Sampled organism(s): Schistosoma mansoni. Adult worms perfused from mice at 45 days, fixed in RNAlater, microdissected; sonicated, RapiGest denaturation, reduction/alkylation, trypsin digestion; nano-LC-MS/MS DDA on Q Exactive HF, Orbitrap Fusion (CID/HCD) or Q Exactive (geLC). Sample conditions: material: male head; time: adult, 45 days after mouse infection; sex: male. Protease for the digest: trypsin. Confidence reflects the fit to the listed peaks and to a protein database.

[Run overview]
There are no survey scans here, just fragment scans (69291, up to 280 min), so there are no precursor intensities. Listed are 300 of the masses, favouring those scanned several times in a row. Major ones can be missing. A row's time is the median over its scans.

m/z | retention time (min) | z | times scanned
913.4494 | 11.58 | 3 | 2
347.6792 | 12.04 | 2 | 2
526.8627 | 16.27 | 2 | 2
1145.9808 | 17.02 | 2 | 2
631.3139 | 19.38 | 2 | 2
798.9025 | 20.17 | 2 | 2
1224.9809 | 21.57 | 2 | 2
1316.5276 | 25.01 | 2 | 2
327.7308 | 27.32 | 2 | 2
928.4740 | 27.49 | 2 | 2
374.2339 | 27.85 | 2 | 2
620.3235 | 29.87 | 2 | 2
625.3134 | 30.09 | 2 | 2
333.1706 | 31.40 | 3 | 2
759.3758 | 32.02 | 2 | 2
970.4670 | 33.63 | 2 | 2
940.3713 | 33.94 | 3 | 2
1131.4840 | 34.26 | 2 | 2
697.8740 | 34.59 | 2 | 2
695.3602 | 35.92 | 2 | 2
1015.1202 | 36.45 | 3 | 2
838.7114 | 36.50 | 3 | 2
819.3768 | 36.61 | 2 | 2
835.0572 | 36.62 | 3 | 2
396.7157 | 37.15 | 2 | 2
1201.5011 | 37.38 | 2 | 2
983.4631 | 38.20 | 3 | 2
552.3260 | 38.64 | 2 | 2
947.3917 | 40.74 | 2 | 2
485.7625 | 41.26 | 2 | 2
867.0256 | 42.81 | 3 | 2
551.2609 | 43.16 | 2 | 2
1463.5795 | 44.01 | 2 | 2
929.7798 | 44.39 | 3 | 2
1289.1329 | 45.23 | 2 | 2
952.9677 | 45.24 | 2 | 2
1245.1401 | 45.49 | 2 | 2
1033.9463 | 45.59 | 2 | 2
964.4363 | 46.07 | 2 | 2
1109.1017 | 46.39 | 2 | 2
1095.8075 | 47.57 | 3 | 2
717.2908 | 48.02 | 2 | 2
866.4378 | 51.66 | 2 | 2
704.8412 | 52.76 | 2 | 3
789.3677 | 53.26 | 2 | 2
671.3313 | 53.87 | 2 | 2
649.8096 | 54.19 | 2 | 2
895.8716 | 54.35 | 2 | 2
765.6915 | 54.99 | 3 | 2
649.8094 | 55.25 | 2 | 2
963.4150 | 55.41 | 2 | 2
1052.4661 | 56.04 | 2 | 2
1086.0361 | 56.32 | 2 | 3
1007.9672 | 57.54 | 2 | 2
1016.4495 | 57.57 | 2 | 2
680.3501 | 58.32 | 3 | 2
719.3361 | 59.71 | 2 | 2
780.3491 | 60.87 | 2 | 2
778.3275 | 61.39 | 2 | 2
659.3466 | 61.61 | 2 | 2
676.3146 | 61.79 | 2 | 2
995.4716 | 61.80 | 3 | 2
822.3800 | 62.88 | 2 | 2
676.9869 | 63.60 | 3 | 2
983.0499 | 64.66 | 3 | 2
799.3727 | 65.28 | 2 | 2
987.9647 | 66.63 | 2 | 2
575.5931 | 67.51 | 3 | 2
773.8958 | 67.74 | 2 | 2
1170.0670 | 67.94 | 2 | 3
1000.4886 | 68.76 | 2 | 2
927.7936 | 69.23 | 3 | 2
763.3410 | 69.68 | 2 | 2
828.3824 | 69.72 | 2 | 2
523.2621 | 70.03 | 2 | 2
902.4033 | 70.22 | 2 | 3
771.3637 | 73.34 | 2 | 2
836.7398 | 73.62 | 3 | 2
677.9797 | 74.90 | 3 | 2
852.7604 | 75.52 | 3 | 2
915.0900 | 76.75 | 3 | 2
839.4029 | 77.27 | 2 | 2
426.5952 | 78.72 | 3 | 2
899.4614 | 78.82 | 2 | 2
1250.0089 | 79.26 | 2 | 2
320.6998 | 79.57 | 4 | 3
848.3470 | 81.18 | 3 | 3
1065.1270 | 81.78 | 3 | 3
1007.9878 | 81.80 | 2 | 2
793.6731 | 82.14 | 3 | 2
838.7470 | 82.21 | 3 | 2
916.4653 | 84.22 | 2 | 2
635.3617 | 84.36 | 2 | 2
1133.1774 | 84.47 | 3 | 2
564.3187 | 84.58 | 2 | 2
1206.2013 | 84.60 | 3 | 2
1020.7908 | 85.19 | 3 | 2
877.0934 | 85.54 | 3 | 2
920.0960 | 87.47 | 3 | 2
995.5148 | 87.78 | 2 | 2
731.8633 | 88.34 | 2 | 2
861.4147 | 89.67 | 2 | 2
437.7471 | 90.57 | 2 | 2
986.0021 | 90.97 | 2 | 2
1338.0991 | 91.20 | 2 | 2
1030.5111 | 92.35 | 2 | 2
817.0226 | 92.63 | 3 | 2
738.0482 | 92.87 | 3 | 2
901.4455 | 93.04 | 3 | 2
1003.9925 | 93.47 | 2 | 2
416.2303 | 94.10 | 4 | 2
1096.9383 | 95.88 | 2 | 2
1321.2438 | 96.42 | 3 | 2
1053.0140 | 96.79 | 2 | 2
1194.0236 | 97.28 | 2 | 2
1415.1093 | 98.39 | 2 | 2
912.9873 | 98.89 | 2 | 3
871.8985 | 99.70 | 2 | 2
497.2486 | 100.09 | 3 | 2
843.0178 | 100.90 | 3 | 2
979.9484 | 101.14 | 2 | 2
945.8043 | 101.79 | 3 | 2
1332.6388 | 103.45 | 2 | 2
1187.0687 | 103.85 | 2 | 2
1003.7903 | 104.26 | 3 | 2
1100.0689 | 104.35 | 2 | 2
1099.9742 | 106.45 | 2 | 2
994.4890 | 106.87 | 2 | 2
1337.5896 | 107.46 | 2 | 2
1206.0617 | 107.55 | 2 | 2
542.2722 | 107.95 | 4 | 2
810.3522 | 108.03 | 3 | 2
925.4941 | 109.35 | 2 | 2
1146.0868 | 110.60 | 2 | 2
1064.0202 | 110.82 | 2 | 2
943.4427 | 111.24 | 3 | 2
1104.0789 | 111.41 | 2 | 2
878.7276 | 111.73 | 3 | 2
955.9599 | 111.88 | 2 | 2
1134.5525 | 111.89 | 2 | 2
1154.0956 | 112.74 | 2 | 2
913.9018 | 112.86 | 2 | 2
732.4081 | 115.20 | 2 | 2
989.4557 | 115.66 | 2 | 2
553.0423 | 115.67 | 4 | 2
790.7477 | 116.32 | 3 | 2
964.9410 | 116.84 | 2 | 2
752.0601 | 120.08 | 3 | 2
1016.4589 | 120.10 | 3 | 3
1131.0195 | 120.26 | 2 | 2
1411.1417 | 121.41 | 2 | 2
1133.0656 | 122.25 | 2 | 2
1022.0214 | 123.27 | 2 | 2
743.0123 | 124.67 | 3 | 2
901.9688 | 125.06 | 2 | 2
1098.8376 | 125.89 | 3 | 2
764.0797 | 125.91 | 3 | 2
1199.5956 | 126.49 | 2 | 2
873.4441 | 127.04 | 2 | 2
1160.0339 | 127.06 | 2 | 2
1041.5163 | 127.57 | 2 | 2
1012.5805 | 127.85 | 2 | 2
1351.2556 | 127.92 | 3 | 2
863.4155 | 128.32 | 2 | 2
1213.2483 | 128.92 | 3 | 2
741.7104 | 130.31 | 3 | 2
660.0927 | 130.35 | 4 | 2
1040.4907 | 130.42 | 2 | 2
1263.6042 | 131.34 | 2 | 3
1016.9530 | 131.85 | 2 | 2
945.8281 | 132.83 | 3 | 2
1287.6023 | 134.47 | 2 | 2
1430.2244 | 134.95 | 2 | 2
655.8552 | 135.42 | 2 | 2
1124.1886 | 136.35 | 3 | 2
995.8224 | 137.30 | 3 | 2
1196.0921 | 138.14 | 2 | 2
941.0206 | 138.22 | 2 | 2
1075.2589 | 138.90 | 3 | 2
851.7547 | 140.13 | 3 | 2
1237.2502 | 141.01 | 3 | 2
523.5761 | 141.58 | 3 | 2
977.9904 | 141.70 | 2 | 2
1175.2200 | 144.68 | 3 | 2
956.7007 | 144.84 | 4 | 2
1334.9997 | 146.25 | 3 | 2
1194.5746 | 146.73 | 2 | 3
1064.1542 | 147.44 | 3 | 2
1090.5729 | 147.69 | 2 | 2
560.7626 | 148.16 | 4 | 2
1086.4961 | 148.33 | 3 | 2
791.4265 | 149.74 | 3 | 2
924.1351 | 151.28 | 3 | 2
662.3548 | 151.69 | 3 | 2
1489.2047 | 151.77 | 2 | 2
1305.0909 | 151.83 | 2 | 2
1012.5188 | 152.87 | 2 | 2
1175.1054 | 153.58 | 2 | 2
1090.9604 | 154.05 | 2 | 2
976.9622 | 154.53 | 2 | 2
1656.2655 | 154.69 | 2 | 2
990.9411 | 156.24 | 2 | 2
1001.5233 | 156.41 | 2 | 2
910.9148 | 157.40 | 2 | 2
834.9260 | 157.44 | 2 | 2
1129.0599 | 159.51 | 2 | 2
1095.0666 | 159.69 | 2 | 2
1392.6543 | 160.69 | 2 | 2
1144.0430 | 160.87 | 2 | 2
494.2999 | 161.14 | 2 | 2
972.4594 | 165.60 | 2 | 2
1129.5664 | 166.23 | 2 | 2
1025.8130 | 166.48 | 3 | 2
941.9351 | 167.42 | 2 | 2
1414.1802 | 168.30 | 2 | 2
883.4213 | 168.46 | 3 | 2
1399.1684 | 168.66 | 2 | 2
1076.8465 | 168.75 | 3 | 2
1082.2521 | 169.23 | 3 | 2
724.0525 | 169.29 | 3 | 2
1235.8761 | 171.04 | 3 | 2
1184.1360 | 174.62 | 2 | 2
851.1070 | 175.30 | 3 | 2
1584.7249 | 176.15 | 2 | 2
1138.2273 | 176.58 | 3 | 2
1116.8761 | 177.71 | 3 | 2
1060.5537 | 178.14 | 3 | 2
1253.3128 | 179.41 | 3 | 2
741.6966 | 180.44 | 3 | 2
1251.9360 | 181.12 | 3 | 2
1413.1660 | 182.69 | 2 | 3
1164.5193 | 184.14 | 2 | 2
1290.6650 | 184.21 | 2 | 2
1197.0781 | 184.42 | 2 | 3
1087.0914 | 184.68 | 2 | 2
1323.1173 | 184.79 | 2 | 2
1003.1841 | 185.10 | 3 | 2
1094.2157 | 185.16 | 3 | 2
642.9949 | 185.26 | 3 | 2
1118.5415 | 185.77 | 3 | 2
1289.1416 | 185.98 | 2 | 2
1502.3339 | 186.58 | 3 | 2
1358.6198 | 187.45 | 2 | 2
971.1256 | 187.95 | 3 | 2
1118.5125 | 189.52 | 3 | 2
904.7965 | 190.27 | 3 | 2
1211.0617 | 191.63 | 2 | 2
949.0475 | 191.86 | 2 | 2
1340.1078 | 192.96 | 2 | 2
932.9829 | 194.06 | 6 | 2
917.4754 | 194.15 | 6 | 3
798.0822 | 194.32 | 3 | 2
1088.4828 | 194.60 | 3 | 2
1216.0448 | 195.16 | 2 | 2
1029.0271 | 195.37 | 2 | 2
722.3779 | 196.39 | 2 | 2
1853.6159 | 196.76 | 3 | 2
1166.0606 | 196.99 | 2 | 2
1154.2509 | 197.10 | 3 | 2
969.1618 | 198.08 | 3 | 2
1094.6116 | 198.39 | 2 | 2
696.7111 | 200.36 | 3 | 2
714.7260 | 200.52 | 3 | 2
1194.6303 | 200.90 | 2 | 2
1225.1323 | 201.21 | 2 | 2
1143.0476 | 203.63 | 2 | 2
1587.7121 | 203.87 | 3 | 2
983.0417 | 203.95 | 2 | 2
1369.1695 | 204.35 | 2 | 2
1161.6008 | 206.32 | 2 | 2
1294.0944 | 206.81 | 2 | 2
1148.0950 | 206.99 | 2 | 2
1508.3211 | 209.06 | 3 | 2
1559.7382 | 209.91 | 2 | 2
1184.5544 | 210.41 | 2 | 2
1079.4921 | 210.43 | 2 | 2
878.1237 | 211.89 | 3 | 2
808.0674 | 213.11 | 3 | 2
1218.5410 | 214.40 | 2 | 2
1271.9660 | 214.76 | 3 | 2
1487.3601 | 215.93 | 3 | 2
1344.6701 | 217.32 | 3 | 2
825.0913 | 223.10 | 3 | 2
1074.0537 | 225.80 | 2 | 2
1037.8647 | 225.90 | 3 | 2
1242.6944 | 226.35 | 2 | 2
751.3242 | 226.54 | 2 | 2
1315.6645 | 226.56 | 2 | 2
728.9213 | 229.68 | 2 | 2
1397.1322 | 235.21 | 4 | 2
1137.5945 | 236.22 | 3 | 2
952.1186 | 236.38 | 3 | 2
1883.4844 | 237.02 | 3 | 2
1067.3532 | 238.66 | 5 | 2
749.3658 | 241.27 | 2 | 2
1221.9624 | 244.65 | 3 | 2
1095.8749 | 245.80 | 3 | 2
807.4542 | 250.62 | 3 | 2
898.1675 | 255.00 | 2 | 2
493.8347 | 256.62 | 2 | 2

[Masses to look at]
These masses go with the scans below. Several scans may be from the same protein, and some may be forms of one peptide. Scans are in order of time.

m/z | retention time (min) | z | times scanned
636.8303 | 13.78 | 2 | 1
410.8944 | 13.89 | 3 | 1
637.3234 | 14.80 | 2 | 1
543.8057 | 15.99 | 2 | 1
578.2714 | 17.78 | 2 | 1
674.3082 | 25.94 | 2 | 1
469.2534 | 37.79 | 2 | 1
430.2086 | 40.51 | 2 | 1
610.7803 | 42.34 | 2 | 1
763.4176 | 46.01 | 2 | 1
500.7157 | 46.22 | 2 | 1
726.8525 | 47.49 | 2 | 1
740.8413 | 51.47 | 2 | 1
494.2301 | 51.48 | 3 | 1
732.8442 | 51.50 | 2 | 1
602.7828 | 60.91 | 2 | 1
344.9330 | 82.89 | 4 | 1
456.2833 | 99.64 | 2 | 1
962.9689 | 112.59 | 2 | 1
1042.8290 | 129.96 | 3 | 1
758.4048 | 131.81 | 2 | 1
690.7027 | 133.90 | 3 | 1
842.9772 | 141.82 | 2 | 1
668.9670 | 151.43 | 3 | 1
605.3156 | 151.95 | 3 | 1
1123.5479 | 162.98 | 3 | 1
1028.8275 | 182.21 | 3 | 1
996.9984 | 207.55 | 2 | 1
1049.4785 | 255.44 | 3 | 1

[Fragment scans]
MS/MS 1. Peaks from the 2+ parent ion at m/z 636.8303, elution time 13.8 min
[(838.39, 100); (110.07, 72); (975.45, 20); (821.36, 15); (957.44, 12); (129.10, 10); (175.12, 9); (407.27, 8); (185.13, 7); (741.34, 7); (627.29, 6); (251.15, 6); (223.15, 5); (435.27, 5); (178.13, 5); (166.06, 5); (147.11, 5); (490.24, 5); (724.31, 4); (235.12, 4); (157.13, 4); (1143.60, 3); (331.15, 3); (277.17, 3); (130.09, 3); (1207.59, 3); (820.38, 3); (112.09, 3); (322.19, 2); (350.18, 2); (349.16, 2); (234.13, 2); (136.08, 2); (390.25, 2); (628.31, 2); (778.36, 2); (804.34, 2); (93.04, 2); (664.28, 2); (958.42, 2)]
Fragment assignments:
| m/z | ion |
|---|---|
| 175.12 | y1 +R |
| 490.24 | y4 +SNN |
| 627.29 | y5 +H |
| 741.34 | y6 +N |
| 838.39 | y7 +P |
| 975.45 | y8 +H |
| 185.13 | b2 +LA |
| 435.27 | b4 +IH |
| 724.31 | y6-NH3 |
| 820.38 | y7-H2O |
| 821.36 | y7-NH3 |
| 957.44 | y8-H2O |
| 958.42 | y8-NH3 |
| 157.13 | a2 |
| 407.27 | a4 |
| 223.15 | int. IH-CO |
| 235.12 | int. HP |
| 251.15 | int. IH |
| 322.19 | int. AIH |
| 349.16 | int. HPN |
| 664.28 | int. PNHSNN |
| 110.07 | imm(H) |
| 112.09 | imm(R-NH3) |
Interpretation: LAIHPNHSNNR
Estimated probability: 0.99
Could also be: none
Source protein: Cytochrome b561 domain-containing protein (A0A3Q0KBI4)

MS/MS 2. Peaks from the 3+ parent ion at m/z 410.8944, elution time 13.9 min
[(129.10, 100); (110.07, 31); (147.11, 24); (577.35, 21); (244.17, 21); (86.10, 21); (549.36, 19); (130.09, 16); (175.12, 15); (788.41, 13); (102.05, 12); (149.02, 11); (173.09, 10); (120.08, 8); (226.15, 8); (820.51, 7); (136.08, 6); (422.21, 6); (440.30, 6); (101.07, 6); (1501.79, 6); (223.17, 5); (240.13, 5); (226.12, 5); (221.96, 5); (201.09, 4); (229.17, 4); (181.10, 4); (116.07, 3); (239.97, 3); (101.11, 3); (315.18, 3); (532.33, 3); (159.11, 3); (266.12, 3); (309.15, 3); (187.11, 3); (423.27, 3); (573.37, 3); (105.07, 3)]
Fragment assignments:
| m/z | ion |
|---|---|
| 147.11 | y1 +K |
| 573.37 | y5 |
| 129.10 | y1-H2O |
| 130.09 | y1-NH3 |
| 86.10 | imm(L/I) |
| 101.11 | imm(K) |
| 102.05 | imm(E) |
Interpretation: AKAEEEANKLK
Estimated probability: 0.60
Could also be: none
Source protein: Putative p30 dbc protein (G4VSY1), if the peptide is right

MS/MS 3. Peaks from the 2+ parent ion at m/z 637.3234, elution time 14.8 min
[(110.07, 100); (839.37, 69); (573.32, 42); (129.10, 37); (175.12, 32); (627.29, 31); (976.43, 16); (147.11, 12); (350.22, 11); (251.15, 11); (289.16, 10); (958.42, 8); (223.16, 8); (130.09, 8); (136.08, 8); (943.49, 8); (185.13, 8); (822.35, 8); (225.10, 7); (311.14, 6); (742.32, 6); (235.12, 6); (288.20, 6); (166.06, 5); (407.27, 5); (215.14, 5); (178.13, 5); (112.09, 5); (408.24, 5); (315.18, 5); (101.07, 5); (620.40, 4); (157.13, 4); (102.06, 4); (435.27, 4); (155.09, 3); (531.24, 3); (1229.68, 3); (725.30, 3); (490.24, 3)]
Relative to scan 1, this peptide measures about 0.99 Da heavier. Recurring here: that scan's b2, b4, y1, y4 and y5. Shifted by that mass: that scan's y6 to 742.32, y7 to 839.37, y8 to 976.43.
Fragment assignments:
| m/z | ion |
|---|---|
| 175.12 | y1 +R |
| 289.16 | y2 +N |
| 490.24 | y4 +SN |
| 627.29 | y5 +H |
| 742.32 | y6 +N(+0.98) |
| 839.37 | y7 +P |
| 976.43 | y8 +H |
| 185.13 | b2 +LA |
| 435.27 | b4 +IH |
| 725.30 | y6-NH3 |
| 822.35 | y7-NH3 |
| 958.42 | y8-H2O |
| 315.18 | b6-H2O(2+) |
| 157.13 | a2 |
| 407.27 | a4 |
| 223.16 | int. IH-CO |
| 225.10 | int. HS |
| 235.12 | int. HP |
| 251.15 | int. IH |
| 110.07 | imm(H) |
| 112.09 | imm(R-NH3) |
Interpretation: LAIHPN(+0.98)HSNNR
Estimated probability: 0.99
Could also be: none
Source protein: Cytochrome b561 domain-containing protein (A0A3Q0KBI4)

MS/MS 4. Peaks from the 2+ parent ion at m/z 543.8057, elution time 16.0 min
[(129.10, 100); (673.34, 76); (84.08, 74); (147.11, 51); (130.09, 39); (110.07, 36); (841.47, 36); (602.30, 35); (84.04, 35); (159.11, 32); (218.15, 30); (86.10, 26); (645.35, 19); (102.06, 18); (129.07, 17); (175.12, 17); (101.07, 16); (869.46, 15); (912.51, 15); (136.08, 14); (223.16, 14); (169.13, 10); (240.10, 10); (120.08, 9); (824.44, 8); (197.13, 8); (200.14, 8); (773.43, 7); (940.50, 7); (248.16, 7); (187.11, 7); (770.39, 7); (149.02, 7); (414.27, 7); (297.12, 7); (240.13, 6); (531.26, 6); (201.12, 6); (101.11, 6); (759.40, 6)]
Fragment assignments:
| m/z | ion |
|---|---|
| 147.11 | y1 +K |
| 218.15 | y2 +A |
| 414.27 | y4 +PV |
| 531.26 | b4 |
| 602.30 | b5 +A |
| 673.34 | b6 +A |
| 770.39 | b7 +P |
| 869.46 | b8 +V |
| 940.50 | b9 +A |
| 129.10 | y1-H2O |
| 130.09 | y1-NH3 |
| 200.14 | y2-H2O |
| 201.12 | y2-NH3 |
| 645.35 | a6 |
| 841.47 | a8 |
| 912.51 | a9 |
| 240.13 | int. AAP |
| 84.08 | imm(K-NH3) |
| 101.11 | imm(K) |
| 136.08 | imm(Y) |
Interpretation: RPYNAAPVAK
Estimated probability: 0.99
Could also be: none
Source protein: Putative p30 dbc protein (G4VSY1)

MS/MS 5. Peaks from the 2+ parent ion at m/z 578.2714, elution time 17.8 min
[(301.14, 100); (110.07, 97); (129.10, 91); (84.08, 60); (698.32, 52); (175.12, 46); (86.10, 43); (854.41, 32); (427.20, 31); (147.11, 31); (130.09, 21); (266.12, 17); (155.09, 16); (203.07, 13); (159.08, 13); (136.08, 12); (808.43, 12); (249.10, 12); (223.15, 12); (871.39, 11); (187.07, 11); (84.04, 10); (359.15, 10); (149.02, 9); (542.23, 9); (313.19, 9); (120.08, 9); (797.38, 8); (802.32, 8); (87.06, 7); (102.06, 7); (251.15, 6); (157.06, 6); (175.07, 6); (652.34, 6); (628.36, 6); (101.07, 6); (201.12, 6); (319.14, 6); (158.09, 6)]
Fragment assignments:
| m/z | ion |
|---|---|
| 175.12 | y1 +R |
| 427.20 | y3 +HD |
| 542.23 | y4 +D |
| 698.32 | y6 +GV |
| 797.38 | y7 +V |
| 854.41 | y8 +G |
| 203.07 | b2 +SD |
| 359.15 | b4 +VG |
| 158.09 | y1-NH3 |
| 175.07 | a2 |
| 313.19 | int. VGVG |
| 110.07 | imm(H) |
Interpretation: SDVGVGVDHDR
Estimated probability: 0.99
Could also be: none
Source protein: Sugar phosphate phosphatase (G4VC14)

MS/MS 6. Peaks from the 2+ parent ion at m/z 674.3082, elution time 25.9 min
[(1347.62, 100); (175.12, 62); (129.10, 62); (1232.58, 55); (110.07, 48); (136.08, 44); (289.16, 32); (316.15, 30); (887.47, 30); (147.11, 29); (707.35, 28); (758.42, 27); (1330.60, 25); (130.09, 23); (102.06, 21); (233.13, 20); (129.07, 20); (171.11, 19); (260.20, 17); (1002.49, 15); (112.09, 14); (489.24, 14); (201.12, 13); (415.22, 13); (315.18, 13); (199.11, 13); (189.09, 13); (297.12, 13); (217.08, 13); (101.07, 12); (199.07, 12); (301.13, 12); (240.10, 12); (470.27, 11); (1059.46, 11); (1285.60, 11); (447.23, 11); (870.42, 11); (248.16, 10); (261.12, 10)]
Fragment assignments:
| m/z | ion |
|---|---|
| 175.12 | y1 +R |
| 289.16 | y2 +N |
| 489.24 | y4 +AE |
| 758.42 | y6 +LR |
| 887.47 | y7 +E |
| 1002.49 | y8 +D |
| 1232.58 | y10 +TE |
| 217.08 | b2 +DT |
| 1059.46 | b9 |
| 199.07 | b2-H2O |
| 189.09 | a2 |
| 1347.62 | precursor |
| 470.27 | int. ELRA |
| 102.06 | imm(E) |
| 112.09 | imm(R-NH3) |
Interpretation: DTEDELRAENR
Estimated probability: 0.99
Could also be: none
Source protein: Putative p30 dbc protein (G4VSY1)

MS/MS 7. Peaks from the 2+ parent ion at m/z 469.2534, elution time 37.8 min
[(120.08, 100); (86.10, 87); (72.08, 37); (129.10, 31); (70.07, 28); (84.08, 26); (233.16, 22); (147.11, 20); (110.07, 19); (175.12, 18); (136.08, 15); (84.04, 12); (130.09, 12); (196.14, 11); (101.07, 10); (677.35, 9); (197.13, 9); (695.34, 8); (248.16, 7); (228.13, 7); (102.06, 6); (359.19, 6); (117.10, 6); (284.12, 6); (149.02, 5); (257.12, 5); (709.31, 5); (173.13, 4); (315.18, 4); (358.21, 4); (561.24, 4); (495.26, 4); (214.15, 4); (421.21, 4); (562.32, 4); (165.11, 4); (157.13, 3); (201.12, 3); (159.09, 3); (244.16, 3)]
Fragment assignments:
| m/z | ion |
|---|---|
| 147.11 | y1 +K |
| 248.16 | y2 +T |
| 562.32 | y5 +SVQ |
| 677.35 | y6 +D |
| 129.10 | y1-H2O |
| 130.09 | y1-NH3 |
| 358.21 | y3-H2O |
| 359.19 | y3-NH3 |
| 233.16 | a2 |
| 228.13 | int. VQ |
| 72.08 | imm(V) |
| 84.04 | imm(Q-NH3) |
| 84.08 | imm(K-NH3) |
| 86.10 | imm(L/I) |
| 101.07 | imm(Q) |
| 120.08 | imm(F) |
Interpretation: FLDSVQTK
Estimated probability: 0.99
Could also be: none
Source protein: SBF2 domain-containing protein (G4M0L4)

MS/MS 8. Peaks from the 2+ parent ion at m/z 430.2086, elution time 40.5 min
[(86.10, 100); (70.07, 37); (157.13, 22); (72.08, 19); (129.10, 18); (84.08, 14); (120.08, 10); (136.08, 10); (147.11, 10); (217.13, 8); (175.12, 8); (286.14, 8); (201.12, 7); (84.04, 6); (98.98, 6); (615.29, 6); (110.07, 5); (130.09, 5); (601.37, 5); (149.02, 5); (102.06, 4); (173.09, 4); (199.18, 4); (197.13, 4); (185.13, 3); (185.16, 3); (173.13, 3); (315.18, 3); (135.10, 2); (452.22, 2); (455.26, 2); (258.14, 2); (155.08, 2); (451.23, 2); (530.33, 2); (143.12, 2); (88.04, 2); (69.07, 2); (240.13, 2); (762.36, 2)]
Fragment assignments:
| m/z | ion |
|---|---|
| 175.12 | y1 +R |
| 452.22 | y4 +GGY |
| 615.29 | y5 +Y |
| 762.36 | y6 +F |
| 217.13 | a2 |
| 70.07 | imm(P) |
| 120.08 | imm(F) |
| 136.08 | imm(Y) |
Interpretation: PFYGGYR
Estimated probability: 0.75
Could also be: none
Source protein: Putative p30 dbc protein (G4VSY1), if the peptide is right

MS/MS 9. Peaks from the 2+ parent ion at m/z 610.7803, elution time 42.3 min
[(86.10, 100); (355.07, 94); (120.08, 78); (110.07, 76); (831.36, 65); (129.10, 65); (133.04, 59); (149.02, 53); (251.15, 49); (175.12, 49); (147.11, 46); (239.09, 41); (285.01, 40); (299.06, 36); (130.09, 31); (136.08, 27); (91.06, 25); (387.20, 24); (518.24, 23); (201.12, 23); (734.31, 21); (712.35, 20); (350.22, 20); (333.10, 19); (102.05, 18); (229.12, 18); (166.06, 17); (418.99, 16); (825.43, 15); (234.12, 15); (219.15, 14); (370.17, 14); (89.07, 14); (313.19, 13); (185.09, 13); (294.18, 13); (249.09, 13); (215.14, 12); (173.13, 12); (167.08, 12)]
Fragment assignments:
| m/z | ion |
|---|---|
| 147.11 | y1 +K |
| 294.18 | y2 +F |
| 712.35 | y6 |
| 825.43 | y7 +L |
| 249.09 | b2 +M(+15.99)T |
| 129.10 | y1-H2O |
| 130.09 | y1-NH3 |
| 185.09 | b2-CH4SO |
| 86.10 | imm(L/I) |
| 102.05 | imm(E) |
| 120.08 | imm(F) |
Interpretation: M(+15.99)TM(+15.99)LTESTFK
Estimated probability: 0.99
Could also be: none
Source protein: 14 kDa fatty acid-binding protein (P29498)
Looks chimeric with: IDC(+57.02)PSEMPDR, 2+, precursor 610.26. Ions: y1 175.12, b2 229.12, y3 387.20, y4 518.24, y6 734.31, y7 831.36

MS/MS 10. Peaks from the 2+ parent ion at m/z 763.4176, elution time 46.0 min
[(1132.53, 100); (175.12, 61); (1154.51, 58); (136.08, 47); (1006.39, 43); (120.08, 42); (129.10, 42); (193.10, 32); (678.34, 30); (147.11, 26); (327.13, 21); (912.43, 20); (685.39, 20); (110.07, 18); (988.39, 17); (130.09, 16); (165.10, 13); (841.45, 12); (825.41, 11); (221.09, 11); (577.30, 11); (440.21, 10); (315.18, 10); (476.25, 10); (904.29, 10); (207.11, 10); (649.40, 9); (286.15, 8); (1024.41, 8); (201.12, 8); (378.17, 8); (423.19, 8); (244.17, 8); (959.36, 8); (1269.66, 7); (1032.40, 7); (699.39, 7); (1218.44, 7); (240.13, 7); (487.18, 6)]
Fragment assignments:
| m/z | ion |
|---|---|
| 147.11 | y1 +K |
| 685.39 | y6 |
| 1269.66 | y12 |
| 841.45 | b8 |
| 129.10 | y1-H2O |
| 130.09 | y1-NH3 |
| 240.13 | b2-NH3 |
Interpretation: KQANATNLPNDLVK
Estimated probability: 0.60
Could also be: none
Source protein: SBF2 domain-containing protein (G4M0L4), if the peptide is right

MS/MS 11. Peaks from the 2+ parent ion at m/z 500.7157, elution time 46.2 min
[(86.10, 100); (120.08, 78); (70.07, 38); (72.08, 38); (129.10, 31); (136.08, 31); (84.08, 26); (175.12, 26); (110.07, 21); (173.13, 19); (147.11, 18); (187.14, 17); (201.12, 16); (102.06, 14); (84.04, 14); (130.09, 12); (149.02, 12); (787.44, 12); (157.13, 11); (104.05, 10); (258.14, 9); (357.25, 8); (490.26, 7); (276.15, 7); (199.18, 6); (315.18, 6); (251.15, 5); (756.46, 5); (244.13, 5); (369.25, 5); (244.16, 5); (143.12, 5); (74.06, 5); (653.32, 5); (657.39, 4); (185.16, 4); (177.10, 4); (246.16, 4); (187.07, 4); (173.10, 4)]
Fragment assignments:
| m/z | ion |
|---|---|
| 147.11 | y1 +K |
| 276.15 | y2 +E |
| 129.10 | y1-H2O |
| 130.09 | y1-NH3 |
| 258.14 | y2-H2O |
| 177.10 | a2 |
| 84.04 | imm(E-H2O) |
| 84.08 | imm(K-NH3) |
| 102.06 | imm(E) |
| 120.08 | imm(F) |
Interpretation: FGEEFDEK
Estimated probability: 0.90
Could also be: none
Source protein: 14 kDa fatty acid-binding protein (P29498)

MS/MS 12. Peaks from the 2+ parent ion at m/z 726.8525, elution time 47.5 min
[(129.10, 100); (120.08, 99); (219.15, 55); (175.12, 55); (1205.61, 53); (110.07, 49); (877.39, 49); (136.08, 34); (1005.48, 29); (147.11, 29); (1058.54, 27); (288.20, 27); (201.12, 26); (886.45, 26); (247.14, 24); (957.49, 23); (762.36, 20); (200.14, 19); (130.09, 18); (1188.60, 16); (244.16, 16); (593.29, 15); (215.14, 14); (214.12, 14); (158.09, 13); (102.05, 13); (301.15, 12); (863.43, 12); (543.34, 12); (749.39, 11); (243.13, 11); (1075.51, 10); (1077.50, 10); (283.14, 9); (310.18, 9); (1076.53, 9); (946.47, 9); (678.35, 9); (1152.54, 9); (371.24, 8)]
Fragment assignments:
| m/z | ion |
|---|---|
| 175.12 | y1 +R |
| 288.20 | y2 +L |
| 762.36 | y6 |
| 877.39 | y7 +D |
| 1005.48 | y8 +K |
| 214.12 | b2 +VN |
| 301.15 | b3 +S |
| 158.09 | y1-NH3 |
| 283.14 | b3-H2O |
| 102.05 | imm(E) |
| 120.08 | imm(F) |
Interpretation: VNSFKDTEDELR
Estimated probability: 0.99
Could also be: none
Source protein: Putative p30 dbc protein (G4VSY1)

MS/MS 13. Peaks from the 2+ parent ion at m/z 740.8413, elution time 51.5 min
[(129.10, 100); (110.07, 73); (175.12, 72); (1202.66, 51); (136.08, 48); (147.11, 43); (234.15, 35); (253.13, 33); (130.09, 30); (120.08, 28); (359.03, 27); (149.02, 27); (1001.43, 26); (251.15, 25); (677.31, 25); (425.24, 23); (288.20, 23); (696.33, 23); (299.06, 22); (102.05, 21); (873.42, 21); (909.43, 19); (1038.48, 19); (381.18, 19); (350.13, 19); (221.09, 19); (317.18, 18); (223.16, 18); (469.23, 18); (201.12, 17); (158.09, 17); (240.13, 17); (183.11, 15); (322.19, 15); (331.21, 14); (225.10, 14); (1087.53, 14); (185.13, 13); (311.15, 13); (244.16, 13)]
Fragment assignments:
| m/z | ion |
|---|---|
| 147.11 | y1 +K |
| 234.15 | y2 +S |
| 381.18 | y3 +M(+15.99) |
| 201.12 | b2 +LS |
| 1001.43 | b9 |
| 129.10 | y1-H2O |
| 130.09 | y1-NH3 |
| 317.18 | y3-CH4SO |
| 909.43 | y8-H2O |
| 183.11 | b2-H2O |
| 110.07 | imm(H) |
| 120.08 | imm(F) |
Interpretation: LSESHNFDAVM(+15.99)SK
Estimated probability: 0.90
Could also be: none
Source protein: 14 kDa fatty acid-binding protein (P29498)

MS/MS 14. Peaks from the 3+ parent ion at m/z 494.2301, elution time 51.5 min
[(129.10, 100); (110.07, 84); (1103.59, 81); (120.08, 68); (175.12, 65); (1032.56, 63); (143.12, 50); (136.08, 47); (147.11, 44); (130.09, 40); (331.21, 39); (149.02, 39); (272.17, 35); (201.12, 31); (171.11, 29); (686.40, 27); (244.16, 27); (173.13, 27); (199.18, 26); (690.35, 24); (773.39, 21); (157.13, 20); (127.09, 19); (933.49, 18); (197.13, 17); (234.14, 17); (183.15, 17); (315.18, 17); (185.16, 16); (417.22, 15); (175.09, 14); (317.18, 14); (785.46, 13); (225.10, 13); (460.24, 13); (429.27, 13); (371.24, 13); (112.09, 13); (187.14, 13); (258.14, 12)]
Same neutral mass as scan 13, at another charge and at about the same time. Recurring here: scan 13's b2, y1 and y2.
Fragment assignments:
| m/z | ion |
|---|---|
| 147.11 | y1 +K |
| 234.14 | y2 +S |
| 201.12 | b2 +LS |
| 129.10 | y1-H2O |
| 130.09 | y1-NH3 |
| 317.18 | y3-CH4SO |
| 173.13 | a2 |
| 110.07 | imm(H) |
| 120.08 | imm(F) |
Interpretation: LSESHNFDAVM(+15.99)SK
Estimated probability: 0.90
Could also be: none
Source protein: 14 kDa fatty acid-binding protein (P29498)

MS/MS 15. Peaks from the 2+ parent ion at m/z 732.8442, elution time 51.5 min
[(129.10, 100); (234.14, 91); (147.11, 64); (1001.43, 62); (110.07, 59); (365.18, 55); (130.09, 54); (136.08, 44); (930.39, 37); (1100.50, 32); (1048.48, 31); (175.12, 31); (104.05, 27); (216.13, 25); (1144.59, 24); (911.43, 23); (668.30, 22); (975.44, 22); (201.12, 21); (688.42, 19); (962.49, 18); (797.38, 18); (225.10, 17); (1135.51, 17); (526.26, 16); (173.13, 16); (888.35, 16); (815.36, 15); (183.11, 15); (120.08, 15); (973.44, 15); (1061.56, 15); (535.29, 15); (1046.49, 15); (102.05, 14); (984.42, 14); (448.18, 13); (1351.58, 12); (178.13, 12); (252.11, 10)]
Relative to scan 13, this peptide measures about 15.99 Da lighter. Recurring here: that scan's b2, b9, y1 and y2. Shifted by that mass: scan 13's y3 to 365.18.
Fragment assignments:
| m/z | ion |
|---|---|
| 147.11 | y1 +K |
| 234.14 | y2 +S |
| 365.18 | y3 +M |
| 535.29 | y5 +AV |
| 797.38 | y7 +FD |
| 911.43 | y8 +N |
| 1048.48 | y9 +H |
| 1135.51 | y10 +S |
| 1351.58 | y12 +SE |
| 201.12 | b2 +LS |
| 668.30 | b6 |
| 815.36 | b7 +F |
| 930.39 | b8 +D |
| 1001.43 | b9 +A |
| 1100.50 | b10 +V |
| 129.10 | y1-H2O |
| 130.09 | y1-NH3 |
| 216.13 | y2-H2O |
| 183.11 | b2-H2O |
| 984.42 | b9-NH3 |
| 173.13 | a2 |
| 973.44 | a9 |
| 225.10 | int. SH |
| 252.11 | int. HN |
| 448.18 | int. NFDA |
| 102.05 | imm(E) |
| 104.05 | imm(M) |
| 110.07 | imm(H) |
| 120.08 | imm(F) |
Interpretation: LSESHNFDAVMSK
Estimated probability: 0.99
Could also be: none
Source protein: 14 kDa fatty acid-binding protein (P29498)

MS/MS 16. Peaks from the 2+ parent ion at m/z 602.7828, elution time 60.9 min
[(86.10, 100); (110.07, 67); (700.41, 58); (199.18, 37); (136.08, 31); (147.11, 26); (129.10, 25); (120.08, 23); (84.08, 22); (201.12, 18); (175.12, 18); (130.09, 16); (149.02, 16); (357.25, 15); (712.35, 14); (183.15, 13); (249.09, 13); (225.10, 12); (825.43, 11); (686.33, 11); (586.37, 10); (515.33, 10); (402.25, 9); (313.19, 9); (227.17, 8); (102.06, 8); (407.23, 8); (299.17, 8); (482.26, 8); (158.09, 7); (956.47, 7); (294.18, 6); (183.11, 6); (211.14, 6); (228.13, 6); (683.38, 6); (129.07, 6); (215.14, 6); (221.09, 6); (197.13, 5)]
Relative to scan 9, the neutral mass is about 16.00 Da lighter. Shared peaks include that scan's b2, y1, y2, y6 and y7.
Fragment assignments:
| m/z | ion |
|---|---|
| 147.11 | y1 +K |
| 294.18 | y2 +F |
| 482.26 | y4 +ST |
| 712.35 | y6 +TE |
| 825.43 | y7 +L |
| 956.47 | y8 +M |
| 249.09 | b2 +M(+15.99)T |
| 129.10 | y1-H2O |
| 130.09 | y1-NH3 |
| 221.09 | a2 |
| 84.08 | imm(K-NH3) |
| 86.10 | imm(L/I) |
| 102.06 | imm(E) |
| 120.08 | imm(F) |
Interpretation: M(+15.99)TMLTESTFK
Estimated probability: 0.99
Could also be: none
Source protein: 14 kDa fatty acid-binding protein (P29498)

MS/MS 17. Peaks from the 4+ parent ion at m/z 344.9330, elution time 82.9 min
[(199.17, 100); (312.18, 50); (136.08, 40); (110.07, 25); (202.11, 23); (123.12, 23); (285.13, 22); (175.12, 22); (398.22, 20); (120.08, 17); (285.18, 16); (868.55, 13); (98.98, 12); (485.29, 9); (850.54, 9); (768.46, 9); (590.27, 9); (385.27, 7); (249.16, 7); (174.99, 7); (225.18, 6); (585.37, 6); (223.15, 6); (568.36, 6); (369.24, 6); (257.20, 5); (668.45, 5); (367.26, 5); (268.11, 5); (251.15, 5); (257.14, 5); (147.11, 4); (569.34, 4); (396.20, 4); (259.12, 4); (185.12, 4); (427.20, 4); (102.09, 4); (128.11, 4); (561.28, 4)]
Fragment assignments:
| m/z | ion |
|---|---|
| 175.12 | y1 +R |
| 312.18 | y2 +H |
| 427.20 | y3 +D |
| 590.27 | y4 +Y |
| 398.22 | b3 +LFH |
| 561.28 | int. FHIY |
| 110.07 | imm(H) |
| 120.08 | imm(F) |
| 136.08 | imm(Y) |
Interpretation: LFHIYIYDHR
Estimated probability: 0.99
Could also be: none
Source protein: Cytochrome b561 domain-containing protein (A0A3Q0KBI4)

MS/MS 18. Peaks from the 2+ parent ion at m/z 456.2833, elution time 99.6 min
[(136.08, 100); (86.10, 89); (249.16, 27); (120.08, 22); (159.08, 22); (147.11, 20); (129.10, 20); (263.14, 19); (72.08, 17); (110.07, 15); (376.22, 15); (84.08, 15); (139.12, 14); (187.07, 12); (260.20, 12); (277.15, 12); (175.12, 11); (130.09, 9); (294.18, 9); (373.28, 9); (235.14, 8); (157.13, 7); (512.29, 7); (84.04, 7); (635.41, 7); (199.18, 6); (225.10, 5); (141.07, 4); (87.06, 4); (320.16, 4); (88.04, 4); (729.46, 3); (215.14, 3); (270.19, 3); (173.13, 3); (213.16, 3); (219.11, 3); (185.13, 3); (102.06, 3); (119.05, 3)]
Fragment assignments:
| m/z | ion |
|---|---|
| 147.11 | y1 +K |
| 260.20 | y2 +L |
| 373.28 | y3 +L |
| 635.41 | y5 +YV |
| 277.15 | b2 +YL |
| 129.10 | y1-H2O |
| 130.09 | y1-NH3 |
| 249.16 | a2 |
| 213.16 | int. VL |
| 235.14 | int. YV-CO |
| 263.14 | int. YV |
| 376.22 | int. LYV |
| 72.08 | imm(V) |
| 84.08 | imm(K-NH3) |
| 86.10 | imm(L/I) |
| 136.08 | imm(Y) |
Interpretation: YLYVLLK
Estimated probability: 0.90
Could also be: none
Source protein: SBF2 domain-containing protein (G4M0L4)

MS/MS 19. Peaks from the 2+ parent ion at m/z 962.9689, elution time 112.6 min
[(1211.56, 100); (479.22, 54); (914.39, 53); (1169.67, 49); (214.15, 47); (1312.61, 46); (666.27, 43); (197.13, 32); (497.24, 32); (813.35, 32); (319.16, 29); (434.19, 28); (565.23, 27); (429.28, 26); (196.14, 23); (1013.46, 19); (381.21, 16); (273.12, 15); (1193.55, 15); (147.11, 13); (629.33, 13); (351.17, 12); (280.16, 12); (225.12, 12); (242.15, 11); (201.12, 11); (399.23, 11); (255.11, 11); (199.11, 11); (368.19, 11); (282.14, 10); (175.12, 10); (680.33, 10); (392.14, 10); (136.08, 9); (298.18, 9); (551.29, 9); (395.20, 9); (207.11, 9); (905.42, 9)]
Fragment assignments:
| m/z | ion |
|---|---|
| 147.11 | y1 +K |
| 319.16 | y3 +GD |
| 434.19 | y4 +D |
| 565.23 | y5 +M |
| 666.27 | y6 +T |
| 813.35 | y7 +F |
| 914.39 | y8 +T |
| 1013.46 | y9 +V |
| 1211.56 | y11 +PT |
| 1312.61 | y12 +T |
| 242.15 | b2 +QI |
| 1193.55 | y11-H2O |
| 225.12 | b2-NH3 |
| 282.14 | b3-NH3 |
| 395.20 | b4-H2O |
| 497.24 | b5-NH3 |
| 214.15 | a2 |
| 199.11 | int. TP |
| 201.12 | int. TV |
| 255.11 | int. GNT-H2O |
| 273.12 | int. GNT |
| 280.16 | int. VTP-H2O |
| 298.18 | int. VTP |
| 399.23 | int. TVTP |
Interpretation: QIGNTVTPTVTFTMDGDK
Estimated probability: 0.99
Could also be: none
Source protein: 14 kDa fatty acid-binding protein (P29498)

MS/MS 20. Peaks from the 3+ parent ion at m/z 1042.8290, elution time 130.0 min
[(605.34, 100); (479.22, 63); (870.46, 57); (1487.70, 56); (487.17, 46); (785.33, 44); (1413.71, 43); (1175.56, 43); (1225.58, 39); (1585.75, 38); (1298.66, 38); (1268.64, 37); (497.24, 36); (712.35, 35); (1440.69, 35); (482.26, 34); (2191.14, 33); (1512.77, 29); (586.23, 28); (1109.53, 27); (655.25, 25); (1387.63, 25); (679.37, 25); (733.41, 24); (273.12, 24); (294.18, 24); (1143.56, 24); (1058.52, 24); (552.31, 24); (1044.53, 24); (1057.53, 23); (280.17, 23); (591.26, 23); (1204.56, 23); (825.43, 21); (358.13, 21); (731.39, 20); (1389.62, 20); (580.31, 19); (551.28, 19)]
Against scan 9, this peptide measures about 1905.92 Da heavier. The peaks in common include scan 9's y2, y6 and y7.
Fragment assignments:
| m/z | ion |
|---|---|
| 294.18 | y2 +FK |
| 482.26 | y4 +ST |
| 712.35 | y6 +TE |
| 825.43 | y7 +L |
| 1057.53 | y9 +TM |
| 1204.56 | y10 +M(+15.99) |
| 1487.70 | y13-NH3 |
| 497.24 | b5-NH3 |
Interpretation: QIGNTVTPTVTFTM(+15.99)DGDKM(+15.99)TMLTESTFK
Estimated probability: 0.55
Could also be: QIGNTVTPTVTFTM(+15.99)DGDKMTM(+15.99)LTESTFK (0.05)
Same sequence; the site is what is uncertain.
Source protein: 14 kDa fatty acid-binding protein (P29498), if the peptide is right

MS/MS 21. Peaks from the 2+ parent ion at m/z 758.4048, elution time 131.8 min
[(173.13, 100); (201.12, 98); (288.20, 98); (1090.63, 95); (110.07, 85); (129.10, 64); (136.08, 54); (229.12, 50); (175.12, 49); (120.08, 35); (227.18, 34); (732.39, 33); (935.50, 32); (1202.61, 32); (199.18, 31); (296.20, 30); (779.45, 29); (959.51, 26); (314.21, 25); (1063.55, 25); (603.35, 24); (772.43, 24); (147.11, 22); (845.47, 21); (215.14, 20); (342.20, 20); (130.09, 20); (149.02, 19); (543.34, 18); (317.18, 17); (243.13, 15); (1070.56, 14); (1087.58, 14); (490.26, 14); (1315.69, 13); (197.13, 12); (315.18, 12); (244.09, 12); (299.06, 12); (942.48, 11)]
Fragment assignments:
| m/z | ion |
|---|---|
| 175.12 | y1 +R |
| 288.20 | y2 +L |
| 490.26 | y4 +SD |
| 603.35 | y5 +I |
| 732.39 | y6 +E |
| 845.47 | y7 +L |
| 959.51 | y8 +N |
| 1087.58 | y9 +Q |
| 1202.61 | y10 +D |
| 1315.69 | y11 +L |
| 201.12 | b2 +SI |
| 314.21 | b3 +L |
| 942.48 | y8-NH3 |
| 1070.56 | y9-NH3 |
| 296.20 | b3-H2O |
| 173.13 | a2 |
| 199.18 | int. IL-CO |
| 215.14 | int. LE-CO |
| 227.18 | int. IL |
| 229.12 | int. LD |
| 243.13 | int. LE |
| 244.09 | int. DQ |
| 342.20 | int. ILD |
Interpretation: SILDQNLEISDLR
Estimated probability: 0.99
Could also be: none
Source protein: Cytochrome b561 domain-containing protein (A0A3Q0KBI4)

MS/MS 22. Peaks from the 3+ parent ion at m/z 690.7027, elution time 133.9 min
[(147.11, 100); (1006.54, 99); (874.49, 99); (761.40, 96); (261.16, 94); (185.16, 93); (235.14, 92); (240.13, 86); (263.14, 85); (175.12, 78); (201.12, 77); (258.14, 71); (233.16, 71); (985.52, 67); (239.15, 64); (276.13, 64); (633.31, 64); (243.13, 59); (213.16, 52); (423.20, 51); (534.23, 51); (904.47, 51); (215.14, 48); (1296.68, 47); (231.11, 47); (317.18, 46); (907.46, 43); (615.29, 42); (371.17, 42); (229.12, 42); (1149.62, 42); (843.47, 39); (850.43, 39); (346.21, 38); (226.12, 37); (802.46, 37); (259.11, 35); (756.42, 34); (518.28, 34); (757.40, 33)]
Fragment assignments:
| m/z | ion |
|---|---|
| 147.11 | y1 +K |
| 518.28 | y4 +ELE |
| 633.31 | y5 +D |
| 761.40 | y6 +K |
| 874.49 | y7 +I |
| 1149.62 | y9 +FQ |
| 1296.68 | y10 +F |
| 907.46 | y14(2+) |
| 258.14 | y2-H2O |
| 615.29 | y5-H2O |
| 985.52 | y8-NH3 |
| 239.15 | b2-H2O |
| 240.13 | b2-NH3 |
| 757.40 | b6-NH3 |
| 904.47 | b7-NH3 |
| 423.20 | int. FQF |
Interpretation: QKLEFQFFQIKDELEK
Estimated probability: 0.99
Could also be: none
Source protein: Putative p30 dbc protein (G4VSY1)

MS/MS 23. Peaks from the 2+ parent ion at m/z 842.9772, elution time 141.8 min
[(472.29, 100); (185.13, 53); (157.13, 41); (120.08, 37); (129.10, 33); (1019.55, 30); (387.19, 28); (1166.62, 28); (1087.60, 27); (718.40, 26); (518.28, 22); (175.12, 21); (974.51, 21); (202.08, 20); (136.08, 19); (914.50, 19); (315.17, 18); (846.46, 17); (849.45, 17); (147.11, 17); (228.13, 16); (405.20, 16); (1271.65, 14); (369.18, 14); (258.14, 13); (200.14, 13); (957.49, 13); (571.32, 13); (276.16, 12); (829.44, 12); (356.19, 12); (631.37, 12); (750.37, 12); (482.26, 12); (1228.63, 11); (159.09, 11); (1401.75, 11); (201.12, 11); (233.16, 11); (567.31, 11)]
Fragment assignments:
| m/z | ion |
|---|---|
| 147.11 | y1 +K |
| 276.16 | y2 +E |
| 405.20 | y3 +E |
| 518.28 | y4 +I |
| 631.37 | y5 +L |
| 718.40 | y6 +S |
| 846.46 | y7 +Q |
| 974.51 | y8 +Q |
| 1087.60 | y9 +L |
| 1401.75 | y12 +SNL |
| 185.13 | b2 +AL |
| 129.10 | y1-H2O |
| 258.14 | y2-H2O |
| 387.19 | y3-H2O |
| 829.44 | y7-NH3 |
| 957.49 | y8-NH3 |
| 157.13 | a2 |
| 200.14 | int. NL-CO |
| 201.12 | int. SL |
| 202.08 | int. SN |
| 228.13 | int. NL |
| 315.17 | int. SNL |
Interpretation: ALVSNLLQQSLIEEK
Estimated probability: 0.99
Could also be: none
Source protein: SBF2 domain-containing protein (G4M0L4)

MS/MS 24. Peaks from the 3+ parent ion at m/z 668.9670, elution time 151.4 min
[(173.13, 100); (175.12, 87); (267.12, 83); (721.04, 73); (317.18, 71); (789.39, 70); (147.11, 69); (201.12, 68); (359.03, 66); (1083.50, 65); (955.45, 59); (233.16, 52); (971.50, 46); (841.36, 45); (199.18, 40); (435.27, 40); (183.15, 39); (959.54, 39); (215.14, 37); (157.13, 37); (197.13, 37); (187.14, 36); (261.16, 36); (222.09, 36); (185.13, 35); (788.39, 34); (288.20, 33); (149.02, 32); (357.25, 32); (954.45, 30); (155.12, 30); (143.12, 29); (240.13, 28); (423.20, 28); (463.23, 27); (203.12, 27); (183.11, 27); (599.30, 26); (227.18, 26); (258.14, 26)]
Fragment assignments:
| m/z | ion |
|---|---|
| 175.12 | y1 +R |
| 288.20 | y2 +L |
| 435.27 | y3 +F |
| 841.36 | y6 +C(+57.02)MD |
| 954.45 | y7 +L |
| 1083.50 | y8 +E |
| 267.12 | a2 |
| 955.45 | y7+i |
Interpretation: MYTLGMSHELC(+57.02)MDFLR picked at isotope +1
Estimated probability: 0.90
Could also be: none
Source protein: SBF2 domain-containing protein (G4M0L4)

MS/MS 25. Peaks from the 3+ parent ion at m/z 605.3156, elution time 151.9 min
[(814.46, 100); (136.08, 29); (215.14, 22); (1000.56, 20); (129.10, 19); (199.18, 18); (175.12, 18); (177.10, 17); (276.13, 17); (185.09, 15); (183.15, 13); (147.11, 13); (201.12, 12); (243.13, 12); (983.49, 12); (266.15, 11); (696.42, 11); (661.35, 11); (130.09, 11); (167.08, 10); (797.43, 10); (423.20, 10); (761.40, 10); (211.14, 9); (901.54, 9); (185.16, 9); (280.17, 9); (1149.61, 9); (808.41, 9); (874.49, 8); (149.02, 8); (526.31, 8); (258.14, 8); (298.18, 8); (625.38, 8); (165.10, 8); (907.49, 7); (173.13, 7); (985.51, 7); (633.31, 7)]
Compared with scan 22, the neutral mass is about 256.16 Da lighter. Recurring here: that scan's y1, y5, y6, y7 and y9.
Fragment assignments:
| m/z | ion |
|---|---|
| 147.11 | y1 +K |
| 633.31 | y5 |
| 761.40 | y6 +K |
| 874.49 | y7 +I |
| 1149.61 | y9 +FQ |
| 243.13 | b2 +LE |
| 129.10 | y1-H2O |
| 130.09 | y1-NH3 |
| 258.14 | y2-H2O |
| 985.51 | y8-NH3 |
| 215.14 | a2 |
Interpretation: LEFQFFQIKDELEK
Estimated probability: 0.90
Could also be: none
Source protein: Putative p30 dbc protein (G4VSY1)

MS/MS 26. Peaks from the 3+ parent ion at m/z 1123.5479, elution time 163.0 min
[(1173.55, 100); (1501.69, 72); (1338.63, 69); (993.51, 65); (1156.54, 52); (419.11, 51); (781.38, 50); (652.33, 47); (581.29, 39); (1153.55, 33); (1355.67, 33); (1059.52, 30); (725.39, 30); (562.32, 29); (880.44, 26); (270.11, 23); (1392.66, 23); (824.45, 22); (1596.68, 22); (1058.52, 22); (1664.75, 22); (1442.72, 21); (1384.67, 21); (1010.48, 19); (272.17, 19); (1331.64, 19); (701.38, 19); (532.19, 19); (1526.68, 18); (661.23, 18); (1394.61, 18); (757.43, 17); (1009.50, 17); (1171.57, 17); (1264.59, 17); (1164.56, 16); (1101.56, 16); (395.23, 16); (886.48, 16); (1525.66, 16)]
Fragment assignments:
| m/z | ion |
|---|---|
| 562.32 | y5 |
| 725.39 | y6 +Y |
| 824.45 | y7 +V |
| 757.43 | b6 |
| 886.48 | b7 +E |
| 1058.52 | b9 +GD |
| 1173.55 | b10 +D |
| 1156.54 | b10-NH3 |
| 1264.59 | b22-NH3(2+) |
Interpretation: QRYPVIEGDDPIQAETDFQNDIVYSQLSK
Estimated probability: 0.90
Could also be: none
Source protein: SBF2 domain-containing protein (G4M0L4)

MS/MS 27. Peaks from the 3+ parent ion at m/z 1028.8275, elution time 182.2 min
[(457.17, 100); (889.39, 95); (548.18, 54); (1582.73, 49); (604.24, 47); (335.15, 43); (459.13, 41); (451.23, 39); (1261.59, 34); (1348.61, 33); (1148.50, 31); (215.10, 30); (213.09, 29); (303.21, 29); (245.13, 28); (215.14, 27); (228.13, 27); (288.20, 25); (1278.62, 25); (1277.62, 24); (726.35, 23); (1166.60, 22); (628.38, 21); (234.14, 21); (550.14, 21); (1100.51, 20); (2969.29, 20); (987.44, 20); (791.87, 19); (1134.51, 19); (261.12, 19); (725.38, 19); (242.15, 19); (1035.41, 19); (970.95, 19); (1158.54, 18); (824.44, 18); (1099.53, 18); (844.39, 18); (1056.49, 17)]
Against scan 26, the neutral mass is about 284.16 Da lighter. Recurring here: that scan's y6 and y7. Moved by the same mass: scan 26's b10 to 889.39 (b8 here).
Fragment assignments:
| m/z | ion |
|---|---|
| 234.14 | y2 +SK |
| 725.38 | y6 |
| 824.44 | y7 +V |
| 1166.60 | y10 +NDI |
| 261.12 | b2 +YP |
| 889.39 | b8 |
| 1099.53 | b10 +PI |
| 1277.62 | y11-NH3 |
| 1278.62 | y11-NH3+i |
Interpretation: YPVIEGDDPIQAETDFQNDIVYSQLSK
Estimated probability: 0.90
Could also be: none
Source protein: SBF2 domain-containing protein (G4M0L4)

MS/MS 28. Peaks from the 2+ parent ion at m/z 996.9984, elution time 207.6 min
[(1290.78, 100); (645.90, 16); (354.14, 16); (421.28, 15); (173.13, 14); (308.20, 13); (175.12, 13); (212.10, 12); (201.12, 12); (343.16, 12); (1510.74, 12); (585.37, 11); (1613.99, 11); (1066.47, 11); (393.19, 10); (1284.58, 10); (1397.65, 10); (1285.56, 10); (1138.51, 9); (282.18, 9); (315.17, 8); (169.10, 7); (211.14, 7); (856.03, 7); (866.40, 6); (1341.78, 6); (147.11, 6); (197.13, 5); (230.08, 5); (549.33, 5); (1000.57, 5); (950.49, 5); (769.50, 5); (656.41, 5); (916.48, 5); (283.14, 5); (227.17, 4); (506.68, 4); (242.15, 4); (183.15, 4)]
Fragment assignments:
| m/z | ion |
|---|---|
| 175.12 | y1 +R |
| 393.19 | y3 +MS |
| 1066.47 | y8 |
| 1284.58 | y10 +FA |
| 1397.65 | y11 +L |
| 1510.74 | y12 +L |
| 201.12 | b2 +TV |
| 315.17 | b3 +N |
| 173.13 | a2 |
| 282.18 | int. PAL |
| 283.14 | int. NPA |
Interpretation: TVNPALLFAFTYFDMSR
Estimated probability: 0.99
Could also be: none
Source protein: Putative p30 dbc protein (G4VSY1)

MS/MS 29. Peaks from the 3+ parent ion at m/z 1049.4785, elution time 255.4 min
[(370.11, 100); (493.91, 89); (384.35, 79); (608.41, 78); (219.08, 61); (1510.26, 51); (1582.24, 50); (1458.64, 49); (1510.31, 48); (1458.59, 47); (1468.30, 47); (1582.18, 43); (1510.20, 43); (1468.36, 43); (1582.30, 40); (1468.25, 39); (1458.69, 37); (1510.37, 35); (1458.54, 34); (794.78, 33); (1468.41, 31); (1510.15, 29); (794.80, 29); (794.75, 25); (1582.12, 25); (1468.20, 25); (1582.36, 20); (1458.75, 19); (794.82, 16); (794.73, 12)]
Fragment assignments:
| m/z | ion |
|---|---|
| 1458.64 | y26(2+) |
Interpretation: VMLM(+15.99)AC(+57.02)PQLGELYKNTC(+57.02)RM(+15.99)ADDANGAGK
Estimated probability: 0.25
Could also be: VM(+15.99)LM(+15.99)AC(+57.02)PQLGELYKNTC(+57.02)RMADDANGAGK (0.10); VM(+15.99)LMAC(+57.02)PQLGELYKNTC(+57.02)RM(+15.99)ADDANGAGK (0.05)
Same sequence; the site is what is uncertain.
Source protein: Putative p30 dbc protein (G4VSY1), if the peptide is right

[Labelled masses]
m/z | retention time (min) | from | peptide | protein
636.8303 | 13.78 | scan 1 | LAIHPNHSNNR | Cytochrome b561 domain-containing protein (A0A3Q0KBI4)
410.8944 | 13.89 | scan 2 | AKAEEEANKLK (uncertain) | Putative p30 dbc protein (G4VSY1), if the peptide is right
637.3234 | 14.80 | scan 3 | LAIHPN(+0.98)HSNNR | Cytochrome b561 domain-containing protein (A0A3Q0KBI4)
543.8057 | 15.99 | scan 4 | RPYNAAPVAK | Putative p30 dbc protein (G4VSY1)
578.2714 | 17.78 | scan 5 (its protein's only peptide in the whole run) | SDVGVGVDHDR | Sugar phosphate phosphatase (G4VC14) (rests on one peptide)
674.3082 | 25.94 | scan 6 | DTEDELRAENR | Putative p30 dbc protein (G4VSY1)
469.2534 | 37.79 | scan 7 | FLDSVQTK | SBF2 domain-containing protein (G4M0L4)
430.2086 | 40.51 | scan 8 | PFYGGYR (uncertain) | Putative p30 dbc protein (G4VSY1), if the peptide is right
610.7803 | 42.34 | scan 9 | M(+15.99)TM(+15.99)LTESTFK | 14 kDa fatty acid-binding protein (P29498)
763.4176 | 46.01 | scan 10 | KQANATNLPNDLVK (uncertain) | SBF2 domain-containing protein (G4M0L4), if the peptide is right
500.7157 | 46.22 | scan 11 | FGEEFDEK | 14 kDa fatty acid-binding protein (P29498)
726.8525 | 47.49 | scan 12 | VNSFKDTEDELR | Putative p30 dbc protein (G4VSY1)
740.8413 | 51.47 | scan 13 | LSESHNFDAVM(+15.99)SK | 14 kDa fatty acid-binding protein (P29498)
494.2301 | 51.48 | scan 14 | LSESHNFDAVM(+15.99)SK | 14 kDa fatty acid-binding protein (P29498)
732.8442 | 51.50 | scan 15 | LSESHNFDAVMSK | 14 kDa fatty acid-binding protein (P29498)
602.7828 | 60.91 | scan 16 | M(+15.99)TMLTESTFK | 14 kDa fatty acid-binding protein (P29498)
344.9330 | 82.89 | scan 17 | LFHIYIYDHR | Cytochrome b561 domain-containing protein (A0A3Q0KBI4)
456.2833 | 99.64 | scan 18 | YLYVLLK | SBF2 domain-containing protein (G4M0L4)
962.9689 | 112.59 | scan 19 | QIGNTVTPTVTFTMDGDK | 14 kDa fatty acid-binding protein (P29498)
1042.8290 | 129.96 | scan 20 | QIGNTVTPTVTFTM(+15.99)DGDKM(+15.99)TMLTESTFK (uncertain) | 14 kDa fatty acid-binding protein (P29498), if the peptide is right
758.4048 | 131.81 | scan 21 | SILDQNLEISDLR | Cytochrome b561 domain-containing protein (A0A3Q0KBI4)
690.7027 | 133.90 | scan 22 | QKLEFQFFQIKDELEK | Putative p30 dbc protein (G4VSY1)
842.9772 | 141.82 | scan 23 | ALVSNLLQQSLIEEK | SBF2 domain-containing protein (G4M0L4)
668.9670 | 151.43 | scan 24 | MYTLGMSHELC(+57.02)MDFLR picked at isotope +1 | SBF2 domain-containing protein (G4M0L4)
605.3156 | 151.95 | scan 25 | LEFQFFQIKDELEK | Putative p30 dbc protein (G4VSY1)
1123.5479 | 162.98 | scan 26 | QRYPVIEGDDPIQAETDFQNDIVYSQLSK | SBF2 domain-containing protein (G4M0L4)
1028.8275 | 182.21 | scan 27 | YPVIEGDDPIQAETDFQNDIVYSQLSK | SBF2 domain-containing protein (G4M0L4)
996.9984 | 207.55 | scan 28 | TVNPALLFAFTYFDMSR | Putative p30 dbc protein (G4VSY1)
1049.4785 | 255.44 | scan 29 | VMLM(+15.99)AC(+57.02)PQLGELYKNTC(+57.02)RM(+15.99)ADDANGAGK (only a guess) | Putative p30 dbc protein (G4VSY1), if the peptide is right

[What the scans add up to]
- Scans 1, 3, 17 and 21: 3 peptides of Cytochrome b561 domain-containing protein (A0A3Q0KBI4). These scans cover residues 5-15, 50-59 and 88-100 of its 296 residues.
- Scans 4, 6, 12, 22, 25 and 28: 6 peptides of Putative p30 dbc protein (G4VSY1). These scans cover residues 42-51, 617-633, 748-763 and 768-783 of its 880 residues. Scans 2, 8 and 29 may belong here too.
- Scans 7, 18, 23, 24, 26 and 27: 6 peptides of SBF2 domain-containing protein (G4M0L4). These scans cover residues 50-57, 143-157, 242-248, 275-303 and 308-323 of its 357 residues. Scan 10 may belong here too.
- Scans 9, 11, 13, 14, 15, 16 and 19: 4 peptides of 14 kDa fatty acid-binding protein (P29498). These scans cover residues 10-22, 31-58 and 66-73 of its 133 residues. Scan 20 may belong here too.